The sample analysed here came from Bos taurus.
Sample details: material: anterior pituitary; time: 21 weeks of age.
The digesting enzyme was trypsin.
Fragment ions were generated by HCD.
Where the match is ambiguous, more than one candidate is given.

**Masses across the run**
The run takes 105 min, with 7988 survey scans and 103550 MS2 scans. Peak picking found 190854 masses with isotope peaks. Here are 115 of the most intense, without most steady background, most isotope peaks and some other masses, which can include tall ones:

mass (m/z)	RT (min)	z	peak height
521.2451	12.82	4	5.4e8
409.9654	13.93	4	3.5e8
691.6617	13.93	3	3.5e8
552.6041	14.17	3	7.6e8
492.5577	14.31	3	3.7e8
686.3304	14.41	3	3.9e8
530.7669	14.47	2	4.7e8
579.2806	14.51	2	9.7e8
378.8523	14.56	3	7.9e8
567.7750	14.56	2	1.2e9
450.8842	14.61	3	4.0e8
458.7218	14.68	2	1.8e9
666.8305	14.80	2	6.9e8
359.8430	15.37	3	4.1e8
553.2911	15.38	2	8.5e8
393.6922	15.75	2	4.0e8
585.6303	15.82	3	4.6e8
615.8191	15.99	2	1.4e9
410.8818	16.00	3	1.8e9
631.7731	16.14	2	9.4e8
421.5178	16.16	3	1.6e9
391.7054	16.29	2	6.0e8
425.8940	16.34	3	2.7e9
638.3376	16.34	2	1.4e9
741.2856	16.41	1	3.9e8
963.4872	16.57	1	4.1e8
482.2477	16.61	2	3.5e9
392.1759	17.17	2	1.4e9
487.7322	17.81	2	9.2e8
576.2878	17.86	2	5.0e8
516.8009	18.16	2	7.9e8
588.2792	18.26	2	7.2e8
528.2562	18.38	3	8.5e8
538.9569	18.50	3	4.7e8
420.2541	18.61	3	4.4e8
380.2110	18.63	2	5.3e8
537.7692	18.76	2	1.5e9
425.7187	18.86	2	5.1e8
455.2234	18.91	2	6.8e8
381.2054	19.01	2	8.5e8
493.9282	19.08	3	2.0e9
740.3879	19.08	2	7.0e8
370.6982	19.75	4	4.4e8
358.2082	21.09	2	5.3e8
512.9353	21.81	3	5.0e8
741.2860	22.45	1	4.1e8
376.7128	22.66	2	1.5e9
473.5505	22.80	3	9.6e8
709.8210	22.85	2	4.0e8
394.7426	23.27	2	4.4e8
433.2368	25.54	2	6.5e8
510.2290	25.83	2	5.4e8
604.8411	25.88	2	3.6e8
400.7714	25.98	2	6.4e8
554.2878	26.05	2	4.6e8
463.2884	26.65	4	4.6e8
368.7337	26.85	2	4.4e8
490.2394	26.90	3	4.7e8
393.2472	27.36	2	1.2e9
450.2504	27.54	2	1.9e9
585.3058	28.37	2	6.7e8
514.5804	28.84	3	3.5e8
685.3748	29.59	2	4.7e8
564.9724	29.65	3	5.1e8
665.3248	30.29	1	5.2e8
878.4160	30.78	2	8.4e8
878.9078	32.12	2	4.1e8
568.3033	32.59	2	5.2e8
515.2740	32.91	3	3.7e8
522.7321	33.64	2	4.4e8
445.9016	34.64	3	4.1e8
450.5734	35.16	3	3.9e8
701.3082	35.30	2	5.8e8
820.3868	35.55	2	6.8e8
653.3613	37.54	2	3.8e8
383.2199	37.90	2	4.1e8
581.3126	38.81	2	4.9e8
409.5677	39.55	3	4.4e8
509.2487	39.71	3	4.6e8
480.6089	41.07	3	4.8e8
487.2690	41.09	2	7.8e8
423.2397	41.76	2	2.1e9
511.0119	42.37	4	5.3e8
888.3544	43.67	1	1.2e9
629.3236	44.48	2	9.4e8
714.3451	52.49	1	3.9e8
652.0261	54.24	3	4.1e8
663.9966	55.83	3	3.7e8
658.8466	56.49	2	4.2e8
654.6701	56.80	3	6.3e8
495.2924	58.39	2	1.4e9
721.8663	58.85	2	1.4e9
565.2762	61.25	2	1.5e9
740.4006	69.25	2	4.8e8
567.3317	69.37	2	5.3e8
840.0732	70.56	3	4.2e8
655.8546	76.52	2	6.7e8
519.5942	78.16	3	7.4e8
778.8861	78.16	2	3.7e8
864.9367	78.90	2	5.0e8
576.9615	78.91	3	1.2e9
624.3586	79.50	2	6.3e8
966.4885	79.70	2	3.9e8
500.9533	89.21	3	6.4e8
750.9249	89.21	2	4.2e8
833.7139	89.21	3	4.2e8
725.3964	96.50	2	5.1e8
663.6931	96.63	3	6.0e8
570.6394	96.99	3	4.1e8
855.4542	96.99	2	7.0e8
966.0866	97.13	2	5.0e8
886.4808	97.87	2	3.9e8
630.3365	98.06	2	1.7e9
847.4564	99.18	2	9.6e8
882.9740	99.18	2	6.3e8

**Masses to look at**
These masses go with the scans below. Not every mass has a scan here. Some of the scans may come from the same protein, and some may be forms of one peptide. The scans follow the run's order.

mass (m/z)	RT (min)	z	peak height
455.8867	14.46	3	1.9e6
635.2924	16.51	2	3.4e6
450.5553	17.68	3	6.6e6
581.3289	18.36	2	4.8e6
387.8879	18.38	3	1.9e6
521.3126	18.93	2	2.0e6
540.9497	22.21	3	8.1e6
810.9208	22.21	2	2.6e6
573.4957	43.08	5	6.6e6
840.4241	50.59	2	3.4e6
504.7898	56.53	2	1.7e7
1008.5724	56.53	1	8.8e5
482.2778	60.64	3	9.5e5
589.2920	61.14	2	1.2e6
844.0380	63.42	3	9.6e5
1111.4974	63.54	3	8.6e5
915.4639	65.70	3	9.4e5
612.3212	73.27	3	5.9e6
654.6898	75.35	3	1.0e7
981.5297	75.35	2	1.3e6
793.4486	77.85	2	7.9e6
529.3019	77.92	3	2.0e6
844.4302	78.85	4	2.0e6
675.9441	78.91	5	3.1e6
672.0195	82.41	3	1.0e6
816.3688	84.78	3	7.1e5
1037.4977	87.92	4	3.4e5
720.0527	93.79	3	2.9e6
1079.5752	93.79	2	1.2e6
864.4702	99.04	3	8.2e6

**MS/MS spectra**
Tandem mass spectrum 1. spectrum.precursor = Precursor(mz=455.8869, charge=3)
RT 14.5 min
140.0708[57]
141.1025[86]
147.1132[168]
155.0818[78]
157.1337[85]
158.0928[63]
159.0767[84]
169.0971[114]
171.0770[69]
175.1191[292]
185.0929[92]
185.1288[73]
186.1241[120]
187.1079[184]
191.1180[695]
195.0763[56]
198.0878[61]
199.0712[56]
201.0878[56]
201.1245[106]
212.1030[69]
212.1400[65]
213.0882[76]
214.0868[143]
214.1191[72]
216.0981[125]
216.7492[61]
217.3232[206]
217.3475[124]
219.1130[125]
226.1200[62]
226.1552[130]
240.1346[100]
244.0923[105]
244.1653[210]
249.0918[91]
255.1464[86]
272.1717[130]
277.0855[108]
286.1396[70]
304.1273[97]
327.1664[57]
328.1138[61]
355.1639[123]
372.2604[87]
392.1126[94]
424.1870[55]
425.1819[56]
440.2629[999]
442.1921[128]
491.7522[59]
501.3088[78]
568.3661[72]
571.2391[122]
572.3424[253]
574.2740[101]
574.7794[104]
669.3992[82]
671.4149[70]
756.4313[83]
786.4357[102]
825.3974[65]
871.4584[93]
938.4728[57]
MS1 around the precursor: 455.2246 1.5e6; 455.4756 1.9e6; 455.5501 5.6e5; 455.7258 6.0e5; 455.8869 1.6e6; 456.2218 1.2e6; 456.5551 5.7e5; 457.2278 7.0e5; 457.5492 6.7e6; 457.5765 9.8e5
Assigned peaks: y1 = 175.1191, y2 = 272.1717, y4 = 440.2629, y5 = 568.3661, y6 = 669.3992, y7 = 756.4313, y8 = 871.4584, y10++ = 574.2740, b2 = 219.1130, y1-NH3 = 158.0928, y2-NH3 = 255.1464, y9-H2O++ = 491.7522, a2 = 191.1180, internal M[Oxidation]ED = 392.1126, y10++ 13C = 574.7794
Call: AFM[Oxidation]EDSTKPAPR
Confidence in the match: 99%
From: Olfactomedin like 1 (OLFML1, F1N583)

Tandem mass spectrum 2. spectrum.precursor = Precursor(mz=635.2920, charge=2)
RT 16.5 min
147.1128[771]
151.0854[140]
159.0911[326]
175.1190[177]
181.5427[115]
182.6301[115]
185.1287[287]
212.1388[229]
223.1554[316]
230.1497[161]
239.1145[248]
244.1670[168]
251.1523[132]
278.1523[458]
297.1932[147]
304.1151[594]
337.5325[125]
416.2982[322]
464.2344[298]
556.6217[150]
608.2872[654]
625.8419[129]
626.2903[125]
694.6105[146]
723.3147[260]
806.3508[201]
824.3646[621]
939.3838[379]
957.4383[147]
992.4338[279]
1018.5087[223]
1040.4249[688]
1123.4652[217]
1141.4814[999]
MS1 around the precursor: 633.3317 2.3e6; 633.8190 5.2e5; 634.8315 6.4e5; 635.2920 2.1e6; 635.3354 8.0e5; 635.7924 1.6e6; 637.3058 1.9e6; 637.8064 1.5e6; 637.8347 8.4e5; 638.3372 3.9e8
Assigned peaks: y1 = 147.1128, y2 = 278.1523, y3 = 464.2344, y5 = 608.2872, y6 = 723.3147, y7 = 824.3646, y8 = 939.3838, y9 = 1040.4249, y10 = 1141.4814, b2 = 230.1497, b8 = 806.3508, b9 = 992.4338, b10 = 1123.4652, b2-H2O = 212.1388, p-H2O++ = 626.2903, imm(W) = 159.0911
Call: KTTDTDGSWMK
Confidence in the match: 99%
From: Olfactomedin like 1 (OLFML1, F1N583)

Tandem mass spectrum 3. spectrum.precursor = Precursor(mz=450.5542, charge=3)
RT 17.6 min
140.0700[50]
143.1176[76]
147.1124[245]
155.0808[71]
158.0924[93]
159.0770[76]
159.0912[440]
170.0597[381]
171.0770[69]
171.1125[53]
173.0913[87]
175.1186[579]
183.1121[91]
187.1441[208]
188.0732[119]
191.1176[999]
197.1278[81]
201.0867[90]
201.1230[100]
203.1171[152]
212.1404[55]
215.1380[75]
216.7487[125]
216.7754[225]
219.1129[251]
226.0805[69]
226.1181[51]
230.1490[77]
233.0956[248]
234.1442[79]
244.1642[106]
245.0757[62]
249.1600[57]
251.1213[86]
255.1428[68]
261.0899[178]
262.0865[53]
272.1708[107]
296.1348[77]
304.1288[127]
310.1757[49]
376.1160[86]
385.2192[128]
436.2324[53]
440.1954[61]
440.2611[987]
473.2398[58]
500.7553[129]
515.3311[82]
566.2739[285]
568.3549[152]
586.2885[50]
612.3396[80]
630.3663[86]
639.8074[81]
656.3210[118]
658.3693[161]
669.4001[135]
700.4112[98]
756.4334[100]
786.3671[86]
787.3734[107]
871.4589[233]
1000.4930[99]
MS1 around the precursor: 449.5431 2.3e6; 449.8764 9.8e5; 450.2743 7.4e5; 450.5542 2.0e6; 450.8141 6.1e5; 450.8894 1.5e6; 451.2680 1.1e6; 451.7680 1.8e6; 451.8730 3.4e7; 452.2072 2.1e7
Relative to scan 1, this peptide measures about 16.00 Da lighter. The peaks in common include scan 1's b2, y1, y2, y4, y5, y6, y7 and y8. Moved by the same mass, divided by the ion's charge: that scan's y10++ to 566.2739.
Assigned peaks: y1 = 175.1186, y2 = 272.1708, y4 = 440.2611, y5 = 568.3549, y6 = 669.4001, y7 = 756.4334, y8 = 871.4589, y8++ = 436.2324, y9 = 1000.4930, y9++ = 500.7553, y10++ = 566.2739, y11++ = 639.8074, b2 = 219.1129, y1-NH3 = 158.0924, y2-NH3 = 255.1428, a2 = 191.1176, internal TK-H2O = 212.1404, internal TK = 230.1490, internal ME-CO = 233.0956, internal ED = 245.0757, internal ME = 261.0899, internal MED = 376.1160
Call: AFMEDSTKPAPR
Confidence in the match: 99%
From: Olfactomedin like 1 (OLFML1, F1N583)

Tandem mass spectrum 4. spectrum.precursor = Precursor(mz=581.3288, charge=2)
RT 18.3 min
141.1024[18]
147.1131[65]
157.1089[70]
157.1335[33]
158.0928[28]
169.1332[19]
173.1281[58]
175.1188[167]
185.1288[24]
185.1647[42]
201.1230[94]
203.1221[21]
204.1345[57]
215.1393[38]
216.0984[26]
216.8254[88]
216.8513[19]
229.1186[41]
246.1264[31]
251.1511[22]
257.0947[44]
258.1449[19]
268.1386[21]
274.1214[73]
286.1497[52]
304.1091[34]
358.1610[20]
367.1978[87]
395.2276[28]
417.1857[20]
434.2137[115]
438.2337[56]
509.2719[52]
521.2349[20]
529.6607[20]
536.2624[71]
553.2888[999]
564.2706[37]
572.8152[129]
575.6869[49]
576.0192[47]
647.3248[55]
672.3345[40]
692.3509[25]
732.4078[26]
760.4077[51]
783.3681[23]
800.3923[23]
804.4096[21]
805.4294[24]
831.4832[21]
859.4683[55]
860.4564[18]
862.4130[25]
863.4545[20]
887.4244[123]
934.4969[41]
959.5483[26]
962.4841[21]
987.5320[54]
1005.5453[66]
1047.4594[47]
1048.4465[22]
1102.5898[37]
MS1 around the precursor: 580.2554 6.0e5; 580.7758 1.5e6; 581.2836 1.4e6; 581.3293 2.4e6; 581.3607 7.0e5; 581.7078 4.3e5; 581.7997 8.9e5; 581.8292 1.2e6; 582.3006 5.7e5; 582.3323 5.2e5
Assigned peaks: y1 = 175.1188, y8 = 934.4969, y9 = 1005.5453, b6 = 647.3248, b7 = 760.4077, b8 = 859.4683, b9 = 987.5320, y1-H2O = 157.1089, y1-NH3 = 158.0928, y2-NH3 = 286.1497, a7 = 732.4078, a8 = 831.4832, p-NH3++ = 572.8152
Call: RAAAYNLVQR
Confidence in the match: 99%
From: ATP-dependent 6-phosphofructokinase, liver type (PFKL, A1A4J1)

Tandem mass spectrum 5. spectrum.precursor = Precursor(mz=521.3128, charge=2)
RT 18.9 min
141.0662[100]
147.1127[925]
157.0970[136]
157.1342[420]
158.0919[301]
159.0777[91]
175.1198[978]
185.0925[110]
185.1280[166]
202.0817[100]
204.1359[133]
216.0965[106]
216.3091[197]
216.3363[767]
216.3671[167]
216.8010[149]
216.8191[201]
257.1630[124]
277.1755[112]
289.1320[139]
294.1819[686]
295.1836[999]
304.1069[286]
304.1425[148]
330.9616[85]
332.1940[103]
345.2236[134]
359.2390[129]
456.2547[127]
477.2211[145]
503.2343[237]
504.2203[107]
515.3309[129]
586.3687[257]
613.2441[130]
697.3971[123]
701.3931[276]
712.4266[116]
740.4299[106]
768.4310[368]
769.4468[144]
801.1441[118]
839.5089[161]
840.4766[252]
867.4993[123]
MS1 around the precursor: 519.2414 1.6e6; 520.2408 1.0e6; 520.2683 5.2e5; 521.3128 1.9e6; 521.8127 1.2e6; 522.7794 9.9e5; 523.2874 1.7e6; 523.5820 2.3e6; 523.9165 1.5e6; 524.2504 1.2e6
Assigned peaks: y1 = 175.1198, y3 = 345.2236, y5 = 515.3309, y6 = 586.3687, y7 = 701.3931, b2 = 185.1280, b4 = 456.2547, b7 = 697.3971, b8 = 768.4310, b9 = 867.4993, y1-NH3 = 158.0919, y2-NH3 = 257.1630, y8-NH3 = 840.4766, a2 = 157.1342, a9 = 839.5089
Call: ALRDAGLAVR
Confidence in the match: 99%
From: Bifunctional purine biosynthesis protein ATIC (ATIC, Q0VCK0)

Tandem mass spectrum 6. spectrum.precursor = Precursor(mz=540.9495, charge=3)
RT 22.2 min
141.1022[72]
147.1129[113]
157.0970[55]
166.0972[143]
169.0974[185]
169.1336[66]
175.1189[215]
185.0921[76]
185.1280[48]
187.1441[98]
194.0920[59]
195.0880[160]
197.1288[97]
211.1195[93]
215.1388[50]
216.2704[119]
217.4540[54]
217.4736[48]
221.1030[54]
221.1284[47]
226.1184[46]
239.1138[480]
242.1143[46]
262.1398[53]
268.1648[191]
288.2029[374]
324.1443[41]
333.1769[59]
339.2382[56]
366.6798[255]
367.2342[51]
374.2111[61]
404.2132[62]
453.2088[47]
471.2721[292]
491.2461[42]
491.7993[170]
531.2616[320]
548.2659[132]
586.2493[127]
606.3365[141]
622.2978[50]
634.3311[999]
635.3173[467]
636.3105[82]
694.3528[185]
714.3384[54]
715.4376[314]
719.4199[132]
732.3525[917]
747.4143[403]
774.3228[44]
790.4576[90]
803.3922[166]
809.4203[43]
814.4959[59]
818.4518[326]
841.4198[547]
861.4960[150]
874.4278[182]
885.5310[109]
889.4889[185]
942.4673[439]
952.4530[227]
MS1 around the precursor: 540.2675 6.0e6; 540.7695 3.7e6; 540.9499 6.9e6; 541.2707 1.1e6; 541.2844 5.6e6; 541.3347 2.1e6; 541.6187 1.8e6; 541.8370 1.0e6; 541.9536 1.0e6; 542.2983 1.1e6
Assigned peaks: y1 = 147.1129, y2 = 262.1398, y3 = 333.1769, y4 = 404.2132, y5 = 491.2461, y6 = 548.2659, y8 = 732.3525, y8++ = 366.6798, y9 = 803.3922, y10 = 874.4278, b5 = 471.2721, b6 = 634.3311, b7 = 747.4143, b7++ = 374.2111, b8 = 818.4518, b9 = 889.4889, y8-H2O = 714.3384, a6 = 606.3365, a7 = 719.4199, a8 = 790.4576, a9 = 861.4960, internal PSG = 242.1143
Call: RSGVAYIAAPSGSAADK
Confidence in the match: 99%
From: Bifunctional purine biosynthesis protein ATIC (ATIC, Q0VCK0)

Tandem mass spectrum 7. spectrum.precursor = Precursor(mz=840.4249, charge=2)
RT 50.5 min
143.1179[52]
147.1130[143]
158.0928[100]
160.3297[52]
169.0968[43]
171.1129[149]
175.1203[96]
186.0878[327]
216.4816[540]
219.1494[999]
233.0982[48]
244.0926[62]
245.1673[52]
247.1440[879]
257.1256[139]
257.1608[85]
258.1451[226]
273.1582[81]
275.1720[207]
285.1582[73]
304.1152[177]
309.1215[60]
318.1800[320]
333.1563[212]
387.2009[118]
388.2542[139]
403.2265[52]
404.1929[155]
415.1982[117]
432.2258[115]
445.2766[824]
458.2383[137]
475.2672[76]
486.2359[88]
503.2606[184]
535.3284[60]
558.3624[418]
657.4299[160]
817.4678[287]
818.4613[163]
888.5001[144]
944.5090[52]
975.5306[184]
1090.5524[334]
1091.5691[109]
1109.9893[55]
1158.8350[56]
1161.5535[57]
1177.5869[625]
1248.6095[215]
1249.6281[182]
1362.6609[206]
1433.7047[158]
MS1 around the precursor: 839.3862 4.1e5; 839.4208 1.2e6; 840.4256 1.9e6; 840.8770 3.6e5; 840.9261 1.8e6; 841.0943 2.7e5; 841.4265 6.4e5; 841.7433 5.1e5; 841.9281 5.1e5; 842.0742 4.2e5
Assigned peaks: y1 = 147.1130, y2 = 275.1720, y3 = 388.2542, y4 = 445.2766, y5 = 558.3624, y6 = 657.4299, y7 = 817.4678, y8 = 888.5001, y9 = 975.5306, y10 = 1090.5524, y11 = 1177.5869, y12 = 1248.6095, y13 = 1362.6609, y14 = 1433.7047, b2 = 247.1440, b3 = 318.1800, b4 = 432.2258, b5 = 503.2606, y2-H2O = 257.1608, y2-NH3 = 258.1451, b4-NH3 = 415.1982, b5-NH3 = 486.2359, a2 = 219.1494, a5 = 475.2672, internal IG-CO = 143.1179, internal AN-CO = 158.0928, internal IG = 171.1129, internal AN = 186.0878, internal ANA = 257.1256, internal FAN = 333.1563, internal FANA = 404.1929
Call: VFANASDSAC[Carbamidomethyl]VIGLQK
Confidence in the match: 99%
From: ATP-dependent 6-phosphofructokinase, liver type (PFKL, A1A4J1)

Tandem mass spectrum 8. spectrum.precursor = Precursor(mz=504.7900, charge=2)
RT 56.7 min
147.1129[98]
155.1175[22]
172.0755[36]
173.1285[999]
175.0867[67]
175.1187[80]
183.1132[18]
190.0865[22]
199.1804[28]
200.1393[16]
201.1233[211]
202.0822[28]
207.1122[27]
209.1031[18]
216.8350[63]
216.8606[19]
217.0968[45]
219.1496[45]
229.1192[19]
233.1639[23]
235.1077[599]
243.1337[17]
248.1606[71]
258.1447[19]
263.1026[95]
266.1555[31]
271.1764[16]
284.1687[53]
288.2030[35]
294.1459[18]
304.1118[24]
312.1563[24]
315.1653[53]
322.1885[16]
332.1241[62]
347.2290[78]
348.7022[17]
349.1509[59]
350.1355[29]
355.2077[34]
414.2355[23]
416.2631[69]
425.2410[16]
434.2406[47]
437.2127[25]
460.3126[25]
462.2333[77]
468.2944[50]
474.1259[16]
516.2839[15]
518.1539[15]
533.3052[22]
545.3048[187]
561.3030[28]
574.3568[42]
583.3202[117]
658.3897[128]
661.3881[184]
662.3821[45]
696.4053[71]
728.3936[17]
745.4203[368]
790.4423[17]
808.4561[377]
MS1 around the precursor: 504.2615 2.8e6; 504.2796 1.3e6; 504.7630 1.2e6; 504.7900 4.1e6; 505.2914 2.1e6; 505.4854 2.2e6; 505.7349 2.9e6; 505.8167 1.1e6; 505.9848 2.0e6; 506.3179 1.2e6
Assigned peaks: y1 = 147.1129, y2 = 248.1606, y3 = 347.2290, y4 = 460.3126, y5 = 574.3568, y6 = 661.3881, y7 = 808.4561, b2 = 201.1233, y6-H2O++ = 322.1885, y7-H2O = 790.4423, b2-H2O = 183.1132, a2 = 173.1285, internal SN = 202.0822, internal FS-CO = 207.1122, internal FS-H2O = 217.0968, internal FS = 235.1077, internal SNI = 315.1653, internal FSN = 349.1509, internal SNIV = 414.2355, internal LFSN = 462.2333
Call: SLFSNIVTK
Confidence in the match: 99%
From: Bifunctional purine biosynthesis protein ATIC (ATIC, Q0VCK0)
Probable co-eluting peptide: DFSLEQLR/2 at m/z 504.26, with y1 = 175.1187, b2 = 263.1026, y2 = 288.2030, b3 = 350.1355, y3 = 416.2631, y4 = 545.3048, y5 = 658.3897, y6 = 745.4203

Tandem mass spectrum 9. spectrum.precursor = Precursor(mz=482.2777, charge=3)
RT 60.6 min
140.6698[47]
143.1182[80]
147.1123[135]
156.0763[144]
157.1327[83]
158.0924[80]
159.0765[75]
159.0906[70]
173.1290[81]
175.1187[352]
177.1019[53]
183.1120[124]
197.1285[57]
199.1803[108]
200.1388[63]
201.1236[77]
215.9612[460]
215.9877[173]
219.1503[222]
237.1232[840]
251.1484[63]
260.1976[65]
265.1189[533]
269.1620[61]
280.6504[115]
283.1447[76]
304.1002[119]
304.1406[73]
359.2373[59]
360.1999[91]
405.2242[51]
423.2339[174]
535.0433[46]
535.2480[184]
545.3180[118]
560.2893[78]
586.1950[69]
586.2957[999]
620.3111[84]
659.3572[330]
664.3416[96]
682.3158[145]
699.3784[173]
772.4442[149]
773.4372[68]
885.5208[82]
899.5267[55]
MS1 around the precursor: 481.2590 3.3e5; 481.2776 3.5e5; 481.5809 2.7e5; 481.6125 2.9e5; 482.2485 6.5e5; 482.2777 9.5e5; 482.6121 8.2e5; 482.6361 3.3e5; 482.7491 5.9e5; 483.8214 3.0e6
Assigned peaks: y1 = 175.1187, y3 = 359.2373, y4 = 545.3180, y5 = 659.3572, y6 = 772.4442, y7 = 885.5208, b4 = 423.2339, b5 = 560.2893, b5++ = 280.6504, y1-NH3 = 158.0924, b4-H2O = 405.2242, imm(W) = 159.0906
Call: HTAIHLLNWALR
Confidence in the match: 99%
From: Alanine--tRNA ligase (AARS2, A0AAA9SW81)

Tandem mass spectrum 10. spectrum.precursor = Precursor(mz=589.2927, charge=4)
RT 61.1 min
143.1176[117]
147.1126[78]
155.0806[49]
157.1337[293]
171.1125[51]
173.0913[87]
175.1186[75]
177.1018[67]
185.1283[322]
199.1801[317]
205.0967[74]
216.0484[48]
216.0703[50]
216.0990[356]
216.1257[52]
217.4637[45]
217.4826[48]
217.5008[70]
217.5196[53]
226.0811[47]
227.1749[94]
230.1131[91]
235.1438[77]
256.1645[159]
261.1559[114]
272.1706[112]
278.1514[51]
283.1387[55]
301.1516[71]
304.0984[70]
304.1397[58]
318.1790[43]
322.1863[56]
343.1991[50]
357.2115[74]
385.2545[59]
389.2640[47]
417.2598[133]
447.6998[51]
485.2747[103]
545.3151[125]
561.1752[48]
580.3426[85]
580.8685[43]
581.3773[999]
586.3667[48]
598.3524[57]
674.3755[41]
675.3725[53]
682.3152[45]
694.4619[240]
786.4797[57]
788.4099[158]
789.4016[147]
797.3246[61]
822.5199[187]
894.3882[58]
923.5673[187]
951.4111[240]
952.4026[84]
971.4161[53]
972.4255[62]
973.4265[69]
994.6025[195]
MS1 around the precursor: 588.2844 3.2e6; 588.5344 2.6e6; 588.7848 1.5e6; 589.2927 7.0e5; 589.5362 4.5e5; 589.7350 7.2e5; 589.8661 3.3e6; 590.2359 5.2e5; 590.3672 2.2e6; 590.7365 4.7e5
Assigned peaks: -
Call: not identified
Several fragments fit a peptide of similar m/z: ALATQLPVLPR/2 at m/z 589.87, with y1 = 175.1186, b2 = 185.1283, b3 = 256.1645, y2 = 272.1706, b4 = 357.2115, y3 = 385.2545, b5 = 485.2747, y5 = 581.3773, b6 = 598.3524, y6 = 694.4619, y7 = 822.5199, y8 = 923.5673, y9 = 994.6025

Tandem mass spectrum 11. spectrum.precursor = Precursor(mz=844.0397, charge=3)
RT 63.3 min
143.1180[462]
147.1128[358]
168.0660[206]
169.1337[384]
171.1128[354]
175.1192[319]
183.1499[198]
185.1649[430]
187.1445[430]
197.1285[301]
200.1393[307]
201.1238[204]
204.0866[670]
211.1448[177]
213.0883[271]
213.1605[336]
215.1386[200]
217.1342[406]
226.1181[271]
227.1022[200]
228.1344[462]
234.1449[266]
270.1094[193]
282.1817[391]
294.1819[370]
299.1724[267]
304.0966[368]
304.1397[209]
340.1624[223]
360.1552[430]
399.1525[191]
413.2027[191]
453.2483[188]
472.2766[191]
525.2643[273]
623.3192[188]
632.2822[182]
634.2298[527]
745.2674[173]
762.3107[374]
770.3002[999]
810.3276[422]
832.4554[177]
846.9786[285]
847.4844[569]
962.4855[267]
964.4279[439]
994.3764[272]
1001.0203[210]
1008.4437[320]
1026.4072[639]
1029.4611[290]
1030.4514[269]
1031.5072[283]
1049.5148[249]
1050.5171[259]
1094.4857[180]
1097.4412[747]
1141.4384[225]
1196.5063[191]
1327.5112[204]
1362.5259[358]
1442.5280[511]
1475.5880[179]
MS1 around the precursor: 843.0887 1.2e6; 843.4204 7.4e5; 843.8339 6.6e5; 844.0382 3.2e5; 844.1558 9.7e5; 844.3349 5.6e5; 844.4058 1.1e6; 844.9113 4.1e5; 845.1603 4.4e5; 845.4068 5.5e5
Assigned peaks: y1 = 147.1128, y2 = 234.1449, y7 = 810.3276, y9 = 1026.4072, y10 = 1097.4412, y11 = 1196.5063, b2 = 201.1238, b9 = 1029.4611, b3-H2O = 282.1817
Call: VTVVC[Carbamidomethyl]EPEDYAAVASEMQDSDSK
Confidence in the match: 90%
From: Bifunctional purine biosynthesis protein ATIC (ATIC, Q0VCK0)

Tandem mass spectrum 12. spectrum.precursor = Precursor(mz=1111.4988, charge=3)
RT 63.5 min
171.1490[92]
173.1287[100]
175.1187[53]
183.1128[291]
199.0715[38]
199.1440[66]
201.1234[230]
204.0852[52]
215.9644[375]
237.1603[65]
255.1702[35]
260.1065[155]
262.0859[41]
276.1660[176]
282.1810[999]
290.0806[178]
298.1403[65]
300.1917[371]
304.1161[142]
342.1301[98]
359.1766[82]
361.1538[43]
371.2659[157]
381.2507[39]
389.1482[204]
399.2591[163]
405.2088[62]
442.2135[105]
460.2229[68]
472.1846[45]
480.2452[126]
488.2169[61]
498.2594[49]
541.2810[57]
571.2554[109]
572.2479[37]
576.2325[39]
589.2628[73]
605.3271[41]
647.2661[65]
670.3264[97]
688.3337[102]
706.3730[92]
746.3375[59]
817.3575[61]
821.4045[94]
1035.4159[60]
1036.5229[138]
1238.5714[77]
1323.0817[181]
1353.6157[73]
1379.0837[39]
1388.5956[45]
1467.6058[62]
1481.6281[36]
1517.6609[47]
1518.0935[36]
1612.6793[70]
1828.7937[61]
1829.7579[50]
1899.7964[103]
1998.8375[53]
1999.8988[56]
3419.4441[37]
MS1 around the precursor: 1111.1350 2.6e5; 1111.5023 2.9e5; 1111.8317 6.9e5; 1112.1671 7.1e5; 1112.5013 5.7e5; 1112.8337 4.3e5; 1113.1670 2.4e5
Against scan 11, this peptide measures about 802.38 Da heavier. The peaks in common include that scan's b2. Shifted by that mass: that scan's y2 to 1036.5229 (y9 here), y9 to 1828.7937 (y16 here), y10 to 1899.7964 (y17 here).
Assigned peaks: y1 = 175.1187, y2 = 276.1660, y3 = 405.2088, y5 = 605.3271, y6 = 706.3730, y7 = 821.4045, y9 = 1036.5229, y11 = 1238.5714, y12 = 1353.6157, y16 = 1828.7937, y17 = 1899.7964, y24++ = 1323.0817, y26++ = 1467.6058, b2 = 201.1234, b3 = 300.1917, b4 = 399.2591, b6 = 688.3337, y25-NH3++ = 1379.0837, b2-H2O = 183.1128, b3-H2O = 282.1810, b4-H2O = 381.2507, b5-H2O = 541.2810, b6-H2O = 670.3264, a2 = 173.1287, a4 = 371.2659, internal VV-CO = 171.1490, internal VV = 199.1440, internal VC[Carbamidomethyl] = 260.1065, internal C[Carbamidomethyl]E-CO = 262.0859, internal C[Carbamidomethyl]E = 290.0806, internal DTS = 304.1161, internal PED = 342.1301, internal VVC[Carbamidomethyl] = 359.1766, internal VC[Carbamidomethyl]E = 389.1482, internal TVVC[Carbamidomethyl] = 460.2229, internal VVC[Carbamidomethyl]E = 488.2169, internal PEDYA = 576.2325, internal PEDYAA = 647.2661
Call: VTVVC[Carbamidomethyl]EPEDYAAVASEMQDSDSKDTSLETR
Confidence in the match: 99%
From: Bifunctional purine biosynthesis protein ATIC (ATIC, Q0VCK0)

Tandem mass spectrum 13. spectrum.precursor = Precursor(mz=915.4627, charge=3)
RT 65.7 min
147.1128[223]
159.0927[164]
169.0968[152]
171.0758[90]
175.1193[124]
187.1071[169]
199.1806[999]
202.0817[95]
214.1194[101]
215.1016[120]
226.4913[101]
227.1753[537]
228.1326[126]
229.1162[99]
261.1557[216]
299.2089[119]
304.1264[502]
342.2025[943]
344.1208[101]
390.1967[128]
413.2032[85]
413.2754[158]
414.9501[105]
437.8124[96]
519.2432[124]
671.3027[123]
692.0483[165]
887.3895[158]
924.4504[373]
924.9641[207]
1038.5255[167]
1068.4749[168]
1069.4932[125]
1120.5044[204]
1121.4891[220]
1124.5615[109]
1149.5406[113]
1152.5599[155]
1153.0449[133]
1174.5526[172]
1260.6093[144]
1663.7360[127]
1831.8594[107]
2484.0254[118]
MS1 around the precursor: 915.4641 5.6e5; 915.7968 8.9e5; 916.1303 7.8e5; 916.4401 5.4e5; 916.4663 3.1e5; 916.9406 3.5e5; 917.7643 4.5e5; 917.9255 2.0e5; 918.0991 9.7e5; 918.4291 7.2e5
Assigned peaks: y1 = 147.1128, y2 = 261.1557, y3 = 390.1967, y4 = 519.2432, y9 = 1068.4749, y20++ = 1152.5599, b2 = 227.1753, b3 = 342.2025, y10-H2O = 1149.5406, a2 = 199.1806, internal DV-CO = 187.1071, internal VN = 214.1194, internal DV = 215.1016, internal NI = 228.1326, internal LD = 229.1162, internal NDN = 344.1208
Call: ILDVNDNIPVVDRNVYEGSIEENK
Confidence in the match: 90%
From: Desmoglein 2 (DSG2, A0AAA9RYG1)

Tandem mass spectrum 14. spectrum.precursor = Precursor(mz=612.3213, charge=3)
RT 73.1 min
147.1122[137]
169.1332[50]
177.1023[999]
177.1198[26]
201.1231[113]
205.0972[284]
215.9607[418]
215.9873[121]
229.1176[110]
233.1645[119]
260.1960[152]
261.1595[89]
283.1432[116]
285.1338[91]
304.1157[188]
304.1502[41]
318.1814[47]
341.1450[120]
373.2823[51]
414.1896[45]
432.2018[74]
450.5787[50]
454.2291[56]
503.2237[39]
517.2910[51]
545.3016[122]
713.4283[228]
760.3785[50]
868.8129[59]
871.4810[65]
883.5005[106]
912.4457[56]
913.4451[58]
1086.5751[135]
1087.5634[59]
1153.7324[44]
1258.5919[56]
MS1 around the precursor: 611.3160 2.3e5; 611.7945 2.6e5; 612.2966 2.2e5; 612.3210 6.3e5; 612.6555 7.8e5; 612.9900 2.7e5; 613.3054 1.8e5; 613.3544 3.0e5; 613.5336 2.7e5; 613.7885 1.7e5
Assigned peaks: y1 = 147.1122, y2 = 260.1960, y3 = 373.2823, y6 = 713.4283, y8 = 871.4810, y10 = 1086.5751, b2 = 205.0972, b3 = 318.1814, a2 = 177.1023, internal FL-CO = 233.1645, internal FL = 261.1595, internal FH = 285.1338, internal PNE = 341.1450, internal FFH = 432.2018, internal PNEI = 454.2291
Call: GFLFFHSQGTPNEIIK
Confidence in the match: 99%
From: Olfactomedin like 1 (OLFML1, F1N583)

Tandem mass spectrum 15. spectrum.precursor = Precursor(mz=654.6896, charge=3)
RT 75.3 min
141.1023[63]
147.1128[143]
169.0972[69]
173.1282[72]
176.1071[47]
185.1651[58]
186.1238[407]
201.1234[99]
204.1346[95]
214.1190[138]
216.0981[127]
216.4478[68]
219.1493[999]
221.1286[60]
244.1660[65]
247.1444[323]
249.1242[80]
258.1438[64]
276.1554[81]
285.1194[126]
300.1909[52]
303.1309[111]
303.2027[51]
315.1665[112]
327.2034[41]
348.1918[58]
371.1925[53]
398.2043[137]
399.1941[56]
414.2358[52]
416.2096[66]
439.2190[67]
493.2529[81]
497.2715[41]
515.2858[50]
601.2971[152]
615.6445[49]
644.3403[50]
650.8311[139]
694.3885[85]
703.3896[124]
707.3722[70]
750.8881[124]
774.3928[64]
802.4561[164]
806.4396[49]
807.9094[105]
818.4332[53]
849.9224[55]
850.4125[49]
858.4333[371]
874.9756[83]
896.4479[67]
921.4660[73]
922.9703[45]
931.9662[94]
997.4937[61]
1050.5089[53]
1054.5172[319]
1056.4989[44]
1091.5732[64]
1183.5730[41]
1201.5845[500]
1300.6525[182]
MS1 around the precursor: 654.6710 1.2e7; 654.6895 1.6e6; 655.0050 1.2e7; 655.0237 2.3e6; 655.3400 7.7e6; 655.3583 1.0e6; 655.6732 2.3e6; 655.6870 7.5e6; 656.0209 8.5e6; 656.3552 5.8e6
Assigned peaks: y1 = 147.1128, y2 = 204.1346, y3 = 303.2027, y7 = 806.4396, y10 = 1091.5732, y15++ = 818.4332, y16++ = 874.9756, b2 = 214.1190, b3 = 327.2034, b4 = 414.2358, a2 = 186.1238
Call: NVLSLTDKGEVFNELVGK
Confidence in the match: 90%
From: Integrin beta-1 (ITGB1, P53712)
Probable co-eluting peptide: VFTNSLVFGTSDRVYEK/3 at m/z 654.67, with b2 = 247.1444, y2 = 276.1554, b3 = 348.1918, y3 = 439.2190, y5 = 694.3885, y7 = 896.4479, y8 = 997.4937, y9 = 1054.5172, y10 = 1201.5845, y11 = 1300.6525

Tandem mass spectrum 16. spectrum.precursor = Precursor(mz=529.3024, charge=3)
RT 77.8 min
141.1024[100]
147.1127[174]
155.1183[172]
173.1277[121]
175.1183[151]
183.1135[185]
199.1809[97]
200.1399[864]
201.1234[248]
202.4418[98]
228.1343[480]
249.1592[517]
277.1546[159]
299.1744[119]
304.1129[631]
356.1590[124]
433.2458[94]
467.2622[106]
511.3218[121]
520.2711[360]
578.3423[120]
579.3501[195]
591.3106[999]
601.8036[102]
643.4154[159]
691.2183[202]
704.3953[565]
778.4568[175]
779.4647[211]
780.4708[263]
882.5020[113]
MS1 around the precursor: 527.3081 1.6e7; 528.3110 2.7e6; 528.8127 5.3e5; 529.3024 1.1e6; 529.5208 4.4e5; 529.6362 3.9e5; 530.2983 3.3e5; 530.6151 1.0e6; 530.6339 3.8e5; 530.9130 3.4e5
Assigned peaks: y1 = 147.1127, y5 = 433.2458, y6 = 520.2711, y7 = 591.3106, y8 = 704.3953, b2 = 228.1343, b3 = 299.1744, b9 = 882.5020, y2-NH3 = 201.1234, b5-H2O = 467.2622, a2 = 200.1399
Call: NLASVGLNLIASGGTAK
Confidence in the match: 90%
From: Bifunctional purine biosynthesis protein ATIC (ATIC, Q0VCK0)

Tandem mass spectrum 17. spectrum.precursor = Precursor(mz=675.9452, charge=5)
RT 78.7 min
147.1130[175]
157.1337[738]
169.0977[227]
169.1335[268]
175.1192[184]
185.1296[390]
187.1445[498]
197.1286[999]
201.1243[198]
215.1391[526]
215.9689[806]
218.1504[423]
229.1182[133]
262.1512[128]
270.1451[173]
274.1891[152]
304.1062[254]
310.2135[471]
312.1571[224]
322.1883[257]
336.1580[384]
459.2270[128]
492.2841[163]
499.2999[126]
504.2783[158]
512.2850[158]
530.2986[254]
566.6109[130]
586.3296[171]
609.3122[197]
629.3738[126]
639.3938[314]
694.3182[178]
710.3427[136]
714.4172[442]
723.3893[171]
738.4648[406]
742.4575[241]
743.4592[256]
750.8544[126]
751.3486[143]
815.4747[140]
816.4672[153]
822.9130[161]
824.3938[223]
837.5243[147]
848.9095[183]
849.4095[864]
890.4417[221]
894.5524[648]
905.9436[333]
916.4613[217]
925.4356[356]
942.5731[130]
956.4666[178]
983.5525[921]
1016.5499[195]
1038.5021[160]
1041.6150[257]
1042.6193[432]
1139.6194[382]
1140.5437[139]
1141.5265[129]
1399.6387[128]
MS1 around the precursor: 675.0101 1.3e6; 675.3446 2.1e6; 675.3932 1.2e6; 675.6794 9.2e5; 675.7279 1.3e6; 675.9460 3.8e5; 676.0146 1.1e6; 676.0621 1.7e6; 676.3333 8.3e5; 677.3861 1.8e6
Assigned peaks: y1 = 175.1192, y5 = 499.2999, y6 = 586.3296, y7 = 723.3893, y15++ = 822.9130, b2 = 185.1296, b10-H2O = 1038.5021, a2 = 157.1337
Call: ALAYQHSPSTYIDLAVDEHGLWAIHSGPGIR as its M+1 isotope
Confidence in the match: 60%
From: Olfactomedin like 1 (OLFML1, F1N583), if the peptide is right

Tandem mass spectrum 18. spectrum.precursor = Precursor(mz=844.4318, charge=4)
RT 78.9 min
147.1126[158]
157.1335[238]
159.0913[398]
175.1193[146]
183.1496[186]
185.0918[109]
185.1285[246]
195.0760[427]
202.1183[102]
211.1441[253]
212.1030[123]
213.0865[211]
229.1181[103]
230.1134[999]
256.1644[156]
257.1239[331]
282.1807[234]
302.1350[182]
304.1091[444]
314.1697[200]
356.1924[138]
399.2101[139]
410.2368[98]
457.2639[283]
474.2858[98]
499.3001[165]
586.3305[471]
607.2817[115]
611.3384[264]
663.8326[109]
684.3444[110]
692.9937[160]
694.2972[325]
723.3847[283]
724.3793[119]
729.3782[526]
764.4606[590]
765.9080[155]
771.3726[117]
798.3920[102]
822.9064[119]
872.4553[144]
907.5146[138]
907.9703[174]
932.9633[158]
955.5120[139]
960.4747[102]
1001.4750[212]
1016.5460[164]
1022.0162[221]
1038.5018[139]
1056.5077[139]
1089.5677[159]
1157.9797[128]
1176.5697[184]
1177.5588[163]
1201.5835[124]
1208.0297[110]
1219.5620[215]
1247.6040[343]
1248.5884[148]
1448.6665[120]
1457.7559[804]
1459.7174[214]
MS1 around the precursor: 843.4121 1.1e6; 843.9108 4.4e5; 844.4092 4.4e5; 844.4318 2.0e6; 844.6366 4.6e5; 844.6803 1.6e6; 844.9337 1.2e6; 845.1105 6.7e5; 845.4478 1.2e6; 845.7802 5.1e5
Assigned peaks: y1 = 175.1193, y5 = 499.3001, y6 = 586.3305, y7 = 723.3847, y9 = 907.5146, y15++ = 822.9064, y16++ = 872.4553, y17++ = 907.9703, y19++ = 1022.0162, y29++++ = 798.3920, b2 = 185.1285, b3 = 256.1644, b6 = 684.3444, b7 = 771.3726, b10 = 1056.5077, b11 = 1219.5620, y18-H2O++ = 955.5120, b10-H2O = 1038.5018, b11-H2O = 1201.5835, a2 = 157.1335, internal GPG = 212.1030, imm(W) = 159.0913
Call: ALAYQHSPSTYIDLAVDEHGLWAIHSGPGIR
Confidence in the match: 99%
From: Olfactomedin like 1 (OLFML1, F1N583)

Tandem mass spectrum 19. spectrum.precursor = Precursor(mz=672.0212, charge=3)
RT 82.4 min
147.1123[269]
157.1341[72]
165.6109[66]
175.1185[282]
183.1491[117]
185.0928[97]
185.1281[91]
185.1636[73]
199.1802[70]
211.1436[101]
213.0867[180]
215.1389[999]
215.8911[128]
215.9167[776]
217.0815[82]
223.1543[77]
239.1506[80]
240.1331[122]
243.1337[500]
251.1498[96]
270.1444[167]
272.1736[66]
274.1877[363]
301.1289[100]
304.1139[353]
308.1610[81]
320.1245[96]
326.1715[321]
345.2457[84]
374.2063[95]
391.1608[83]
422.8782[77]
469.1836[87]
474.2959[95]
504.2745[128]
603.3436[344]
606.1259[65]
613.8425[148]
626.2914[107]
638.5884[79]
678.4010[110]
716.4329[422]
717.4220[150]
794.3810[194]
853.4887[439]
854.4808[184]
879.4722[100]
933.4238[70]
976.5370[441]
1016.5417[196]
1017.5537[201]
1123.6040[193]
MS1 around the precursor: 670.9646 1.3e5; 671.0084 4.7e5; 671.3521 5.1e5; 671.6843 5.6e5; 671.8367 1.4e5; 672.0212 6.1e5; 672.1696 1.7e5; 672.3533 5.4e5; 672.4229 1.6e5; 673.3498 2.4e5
Assigned peaks: y1 = 147.1123, y3 = 345.2457, y4 = 474.2959, y5 = 603.3436, y6 = 716.4329, y7 = 879.4722, y8 = 976.5370, y9 = 1123.6040, b2 = 243.1337, a2 = 215.1389, internal GDF = 320.1245, internal PYL = 374.2063, internal GDFA = 391.1608
Call: LEGDFAQKFPYLEEVVK as its M+2 isotope
Confidence in the match: 99%
From: Deoxyribonuclease-2-alpha (DNASE2, P56541)

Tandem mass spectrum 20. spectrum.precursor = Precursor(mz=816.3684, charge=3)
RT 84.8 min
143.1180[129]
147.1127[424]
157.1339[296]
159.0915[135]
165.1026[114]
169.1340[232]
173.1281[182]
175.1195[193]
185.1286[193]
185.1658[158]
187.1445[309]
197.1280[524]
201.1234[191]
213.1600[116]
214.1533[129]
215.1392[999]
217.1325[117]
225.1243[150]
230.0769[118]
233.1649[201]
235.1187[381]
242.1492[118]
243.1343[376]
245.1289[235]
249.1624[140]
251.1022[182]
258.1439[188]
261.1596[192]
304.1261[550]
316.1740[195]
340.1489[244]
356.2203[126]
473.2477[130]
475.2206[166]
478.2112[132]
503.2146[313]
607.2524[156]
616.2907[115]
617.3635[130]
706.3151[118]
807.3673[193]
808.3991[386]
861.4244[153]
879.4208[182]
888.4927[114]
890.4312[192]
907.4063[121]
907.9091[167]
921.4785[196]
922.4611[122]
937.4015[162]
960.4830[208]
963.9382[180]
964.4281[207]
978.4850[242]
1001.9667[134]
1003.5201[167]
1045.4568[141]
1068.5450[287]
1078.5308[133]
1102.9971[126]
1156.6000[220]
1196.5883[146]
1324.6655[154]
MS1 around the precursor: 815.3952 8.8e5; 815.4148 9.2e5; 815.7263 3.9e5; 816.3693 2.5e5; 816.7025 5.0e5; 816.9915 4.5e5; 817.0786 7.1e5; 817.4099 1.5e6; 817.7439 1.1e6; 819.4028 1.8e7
Assigned peaks: y1 = 147.1127, y4 = 478.2112, y5 = 607.2524, y5++ = 304.1261, y6 = 706.3151, y8 = 937.4015, y15++ = 907.4063, y16++ = 963.9382, y17++ = 1045.4568, y18++ = 1102.9971, b2 = 243.1343, b10 = 1324.6655, b2-H2O = 225.1243, b3-H2O = 340.1489, b4-H2O = 503.2146, b5-H2O = 616.2907, a2 = 215.1392, y15++ 13C = 907.9091
Call: EIDYLEYLREADAC[Carbamidomethyl]VESEDK
Confidence in the match: 99%
From: Olfactomedin like 1 (OLFML1, F1N583)

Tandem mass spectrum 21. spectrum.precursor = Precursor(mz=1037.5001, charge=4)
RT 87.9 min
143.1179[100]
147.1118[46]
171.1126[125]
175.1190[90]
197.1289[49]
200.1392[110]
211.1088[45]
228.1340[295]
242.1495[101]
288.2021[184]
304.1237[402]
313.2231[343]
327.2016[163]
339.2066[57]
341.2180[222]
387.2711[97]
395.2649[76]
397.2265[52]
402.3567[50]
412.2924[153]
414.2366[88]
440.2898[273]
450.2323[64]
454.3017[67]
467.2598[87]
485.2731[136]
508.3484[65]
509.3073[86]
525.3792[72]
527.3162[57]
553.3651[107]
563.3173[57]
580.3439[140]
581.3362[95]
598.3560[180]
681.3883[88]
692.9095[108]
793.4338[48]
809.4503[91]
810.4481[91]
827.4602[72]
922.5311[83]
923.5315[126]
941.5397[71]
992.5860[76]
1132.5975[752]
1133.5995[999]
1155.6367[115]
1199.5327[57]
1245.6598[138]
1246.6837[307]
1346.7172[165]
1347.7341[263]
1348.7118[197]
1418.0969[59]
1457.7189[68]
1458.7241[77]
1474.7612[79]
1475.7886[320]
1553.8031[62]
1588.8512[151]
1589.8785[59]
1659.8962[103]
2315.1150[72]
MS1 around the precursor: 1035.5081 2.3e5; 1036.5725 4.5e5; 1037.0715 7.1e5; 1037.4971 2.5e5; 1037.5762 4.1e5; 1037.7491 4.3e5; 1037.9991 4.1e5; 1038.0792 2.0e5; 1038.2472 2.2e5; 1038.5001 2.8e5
Assigned peaks: y1 = 147.1118, y9 = 992.5860, y10 = 1155.6367, y19 = 2315.1150, b2 = 171.1126, b3 = 228.1340, b4 = 341.2180, b5 = 440.2898, b6 = 553.3651, b14 = 1474.7612, b14-NH3 = 1457.7189, a2 = 143.1179, a3 = 200.1392, a4 = 313.2231, a5 = 412.2924, a6 = 525.3792, b14-NH3 13C = 1458.7241
Call: LGGIVLPNDGQC[Carbamidomethyl]HLENDVYTMSHYYDYPSIAHLVQK
Confidence in the match: 90%
From: Integrin beta-1 (ITGB1, P53712)
Probable co-eluting peptide: ATLQALQTLPEENYLVLR/2 at m/z 1036.57, with y1 = 175.1190, y2 = 288.2021, y3 = 387.2711, b4 = 414.2366, b5 = 485.2731, b6 = 598.3560, b8 = 827.4602, y9 = 1132.5975

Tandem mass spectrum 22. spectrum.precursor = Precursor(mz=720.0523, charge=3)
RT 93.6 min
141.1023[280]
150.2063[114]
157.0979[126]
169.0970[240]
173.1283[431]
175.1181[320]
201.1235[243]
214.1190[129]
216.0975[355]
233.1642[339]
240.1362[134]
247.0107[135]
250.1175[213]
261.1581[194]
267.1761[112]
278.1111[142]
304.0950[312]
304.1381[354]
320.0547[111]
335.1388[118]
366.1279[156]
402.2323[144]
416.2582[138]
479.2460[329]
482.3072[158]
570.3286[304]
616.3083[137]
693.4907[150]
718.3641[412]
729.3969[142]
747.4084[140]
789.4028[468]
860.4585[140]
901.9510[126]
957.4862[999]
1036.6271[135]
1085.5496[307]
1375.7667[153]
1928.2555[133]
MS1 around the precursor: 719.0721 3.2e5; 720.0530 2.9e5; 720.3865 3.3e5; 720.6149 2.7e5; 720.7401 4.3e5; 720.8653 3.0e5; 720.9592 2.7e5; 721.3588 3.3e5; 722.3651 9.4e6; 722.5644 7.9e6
Assigned peaks: y1 = 175.1181, y4 = 416.2582, y7 = 718.3641, y8 = 789.4028, y10 = 957.4862, y10++ = 479.2460, y12 = 1085.5496, b2 = 216.0975, b7 = 747.4084, b6-H2O = 616.3083, b7-H2O = 729.3969, internal AP-CO = 141.1023, internal VG = 157.0979, internal AP = 169.0970, internal SL-CO = 173.1283, internal SL = 201.1235, internal NV = 214.1190
Call: TNFSLAILNVGAPAAGMNAAVR
Confidence in the match: 90%
From: ATP-dependent 6-phosphofructokinase, liver type (PFKL, A1A4J1)

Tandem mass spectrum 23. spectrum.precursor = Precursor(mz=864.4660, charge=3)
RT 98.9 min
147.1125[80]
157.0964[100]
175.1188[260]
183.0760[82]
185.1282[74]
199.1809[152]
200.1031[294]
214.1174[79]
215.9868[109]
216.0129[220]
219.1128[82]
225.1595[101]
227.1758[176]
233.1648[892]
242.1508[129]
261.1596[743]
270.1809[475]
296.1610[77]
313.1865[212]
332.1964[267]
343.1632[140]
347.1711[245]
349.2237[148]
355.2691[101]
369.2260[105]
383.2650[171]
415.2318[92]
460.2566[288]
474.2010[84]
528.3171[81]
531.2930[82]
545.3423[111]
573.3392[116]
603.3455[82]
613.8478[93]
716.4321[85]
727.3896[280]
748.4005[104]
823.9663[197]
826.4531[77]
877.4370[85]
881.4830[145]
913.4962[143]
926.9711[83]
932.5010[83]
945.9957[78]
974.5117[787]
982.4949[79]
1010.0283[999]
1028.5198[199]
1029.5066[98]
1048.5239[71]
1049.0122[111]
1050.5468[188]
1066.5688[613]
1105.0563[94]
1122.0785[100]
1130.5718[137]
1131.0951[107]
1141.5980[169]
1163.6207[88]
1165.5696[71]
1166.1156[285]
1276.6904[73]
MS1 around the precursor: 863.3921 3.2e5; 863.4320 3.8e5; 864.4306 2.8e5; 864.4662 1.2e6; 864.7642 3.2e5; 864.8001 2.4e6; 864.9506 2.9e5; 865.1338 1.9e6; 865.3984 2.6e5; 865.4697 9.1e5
Assigned peaks: y1 = 175.1188, y3 = 369.2260, y6 = 727.3896, y7 = 826.4531, y8 = 913.4962, y9 = 1050.5468, y10 = 1163.6207, y16++ = 926.9711, y18++ = 1048.5239, y19++ = 1105.0563, b2 = 157.0964, b3 = 270.1809, b4 = 383.2650, y17-NH3++ = 982.4949, a4 = 355.2691
Call: GVLLLDQEGGFWLIHSVPNFPPR
Confidence in the match: 99%
From: Deoxyribonuclease-2-alpha (DNASE2, P56541)

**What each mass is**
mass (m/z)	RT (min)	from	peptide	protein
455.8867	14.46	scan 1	AFM[Oxidation]EDSTKPAPR	OLFML1
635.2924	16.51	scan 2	KTTDTDGSWMK	OLFML1
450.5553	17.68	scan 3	AFMEDSTKPAPR	OLFML1
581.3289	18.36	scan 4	RAAAYNLVQR	PFKL
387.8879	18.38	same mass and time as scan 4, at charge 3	RAAAYNLVQR	PFKL
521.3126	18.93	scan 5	ALRDAGLAVR	ATIC
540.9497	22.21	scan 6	RSGVAYIAAPSGSAADK	ATIC
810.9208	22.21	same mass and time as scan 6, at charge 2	RSGVAYIAAPSGSAADK	ATIC
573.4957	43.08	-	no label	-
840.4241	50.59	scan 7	VFANASDSAC[Carbamidomethyl]VIGLQK	PFKL
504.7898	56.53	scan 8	SLFSNIVTK	ATIC
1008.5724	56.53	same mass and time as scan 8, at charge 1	SLFSNIVTK	ATIC
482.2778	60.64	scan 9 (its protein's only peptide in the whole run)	HTAIHLLNWALR	AARS2 (rests on one peptide)
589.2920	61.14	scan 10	no label	-
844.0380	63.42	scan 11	VTVVC[Carbamidomethyl]EPEDYAAVASEMQDSDSK	ATIC
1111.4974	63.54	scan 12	VTVVC[Carbamidomethyl]EPEDYAAVASEMQDSDSKDTSLETR	ATIC
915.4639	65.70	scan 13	ILDVNDNIPVVDRNVYEGSIEENK	DSG2
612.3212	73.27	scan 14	GFLFFHSQGTPNEIIK	OLFML1
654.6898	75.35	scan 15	NVLSLTDKGEVFNELVGK	ITGB1
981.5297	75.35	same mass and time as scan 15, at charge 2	NVLSLTDKGEVFNELVGK	ITGB1
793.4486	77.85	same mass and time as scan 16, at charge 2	NLASVGLNLIASGGTAK	ATIC
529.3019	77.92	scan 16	NLASVGLNLIASGGTAK	ATIC
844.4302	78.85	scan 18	ALAYQHSPSTYIDLAVDEHGLWAIHSGPGIR	OLFML1
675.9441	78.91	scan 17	ALAYQHSPSTYIDLAVDEHGLWAIHSGPGIR as its M+1 isotope (uncertain)	OLFML1, if the peptide is right
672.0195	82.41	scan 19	LEGDFAQKFPYLEEVVK as its M+2 isotope	DNASE2
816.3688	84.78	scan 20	EIDYLEYLREADAC[Carbamidomethyl]VESEDK	OLFML1
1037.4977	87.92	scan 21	LGGIVLPNDGQC[Carbamidomethyl]HLENDVYTMSHYYDYPSIAHLVQK	ITGB1
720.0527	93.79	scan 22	TNFSLAILNVGAPAAGMNAAVR	PFKL
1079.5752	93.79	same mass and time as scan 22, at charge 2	TNFSLAILNVGAPAAGMNAAVR	PFKL
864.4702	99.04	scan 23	GVLLLDQEGGFWLIHSVPNFPPR	DNASE2

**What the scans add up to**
- Scans 1, 2, 3, 14, 18 and 20: 5 peptides of Olfactomedin like 1 (OLFML1, F1N583). These scans cover residues 98-117, 156-166, 194-205, 223-238 and 259-289 of its 402 residues. Scan 17 may belong here too.
- Scans 4, 7 and 22: 3 peptides of ATP-dependent 6-phosphofructokinase, liver type (PFKL, A1A4J1). These scans cover residues 99-108, 398-419 and 699-714 of its 780 residues.
- Scans 5, 6, 8, 11, 12 and 16: 6 peptides of Bifunctional purine biosynthesis protein ATIC (ATIC, Q0VCK0). These scans cover residues 23-49, 142-171, 398-406 and 553-569 of its 592 residues.
- Scans 15 and 21: 2 peptides of Integrin beta-1 (ITGB1, P53712). These scans cover residues 221-238 and 290-325 of its 798 residues.
- Scans 19 and 23: 2 peptides of Deoxyribonuclease-2-alpha (DNASE2, P56541). These scans cover residues 119-141 and 189-205 of its 365 residues.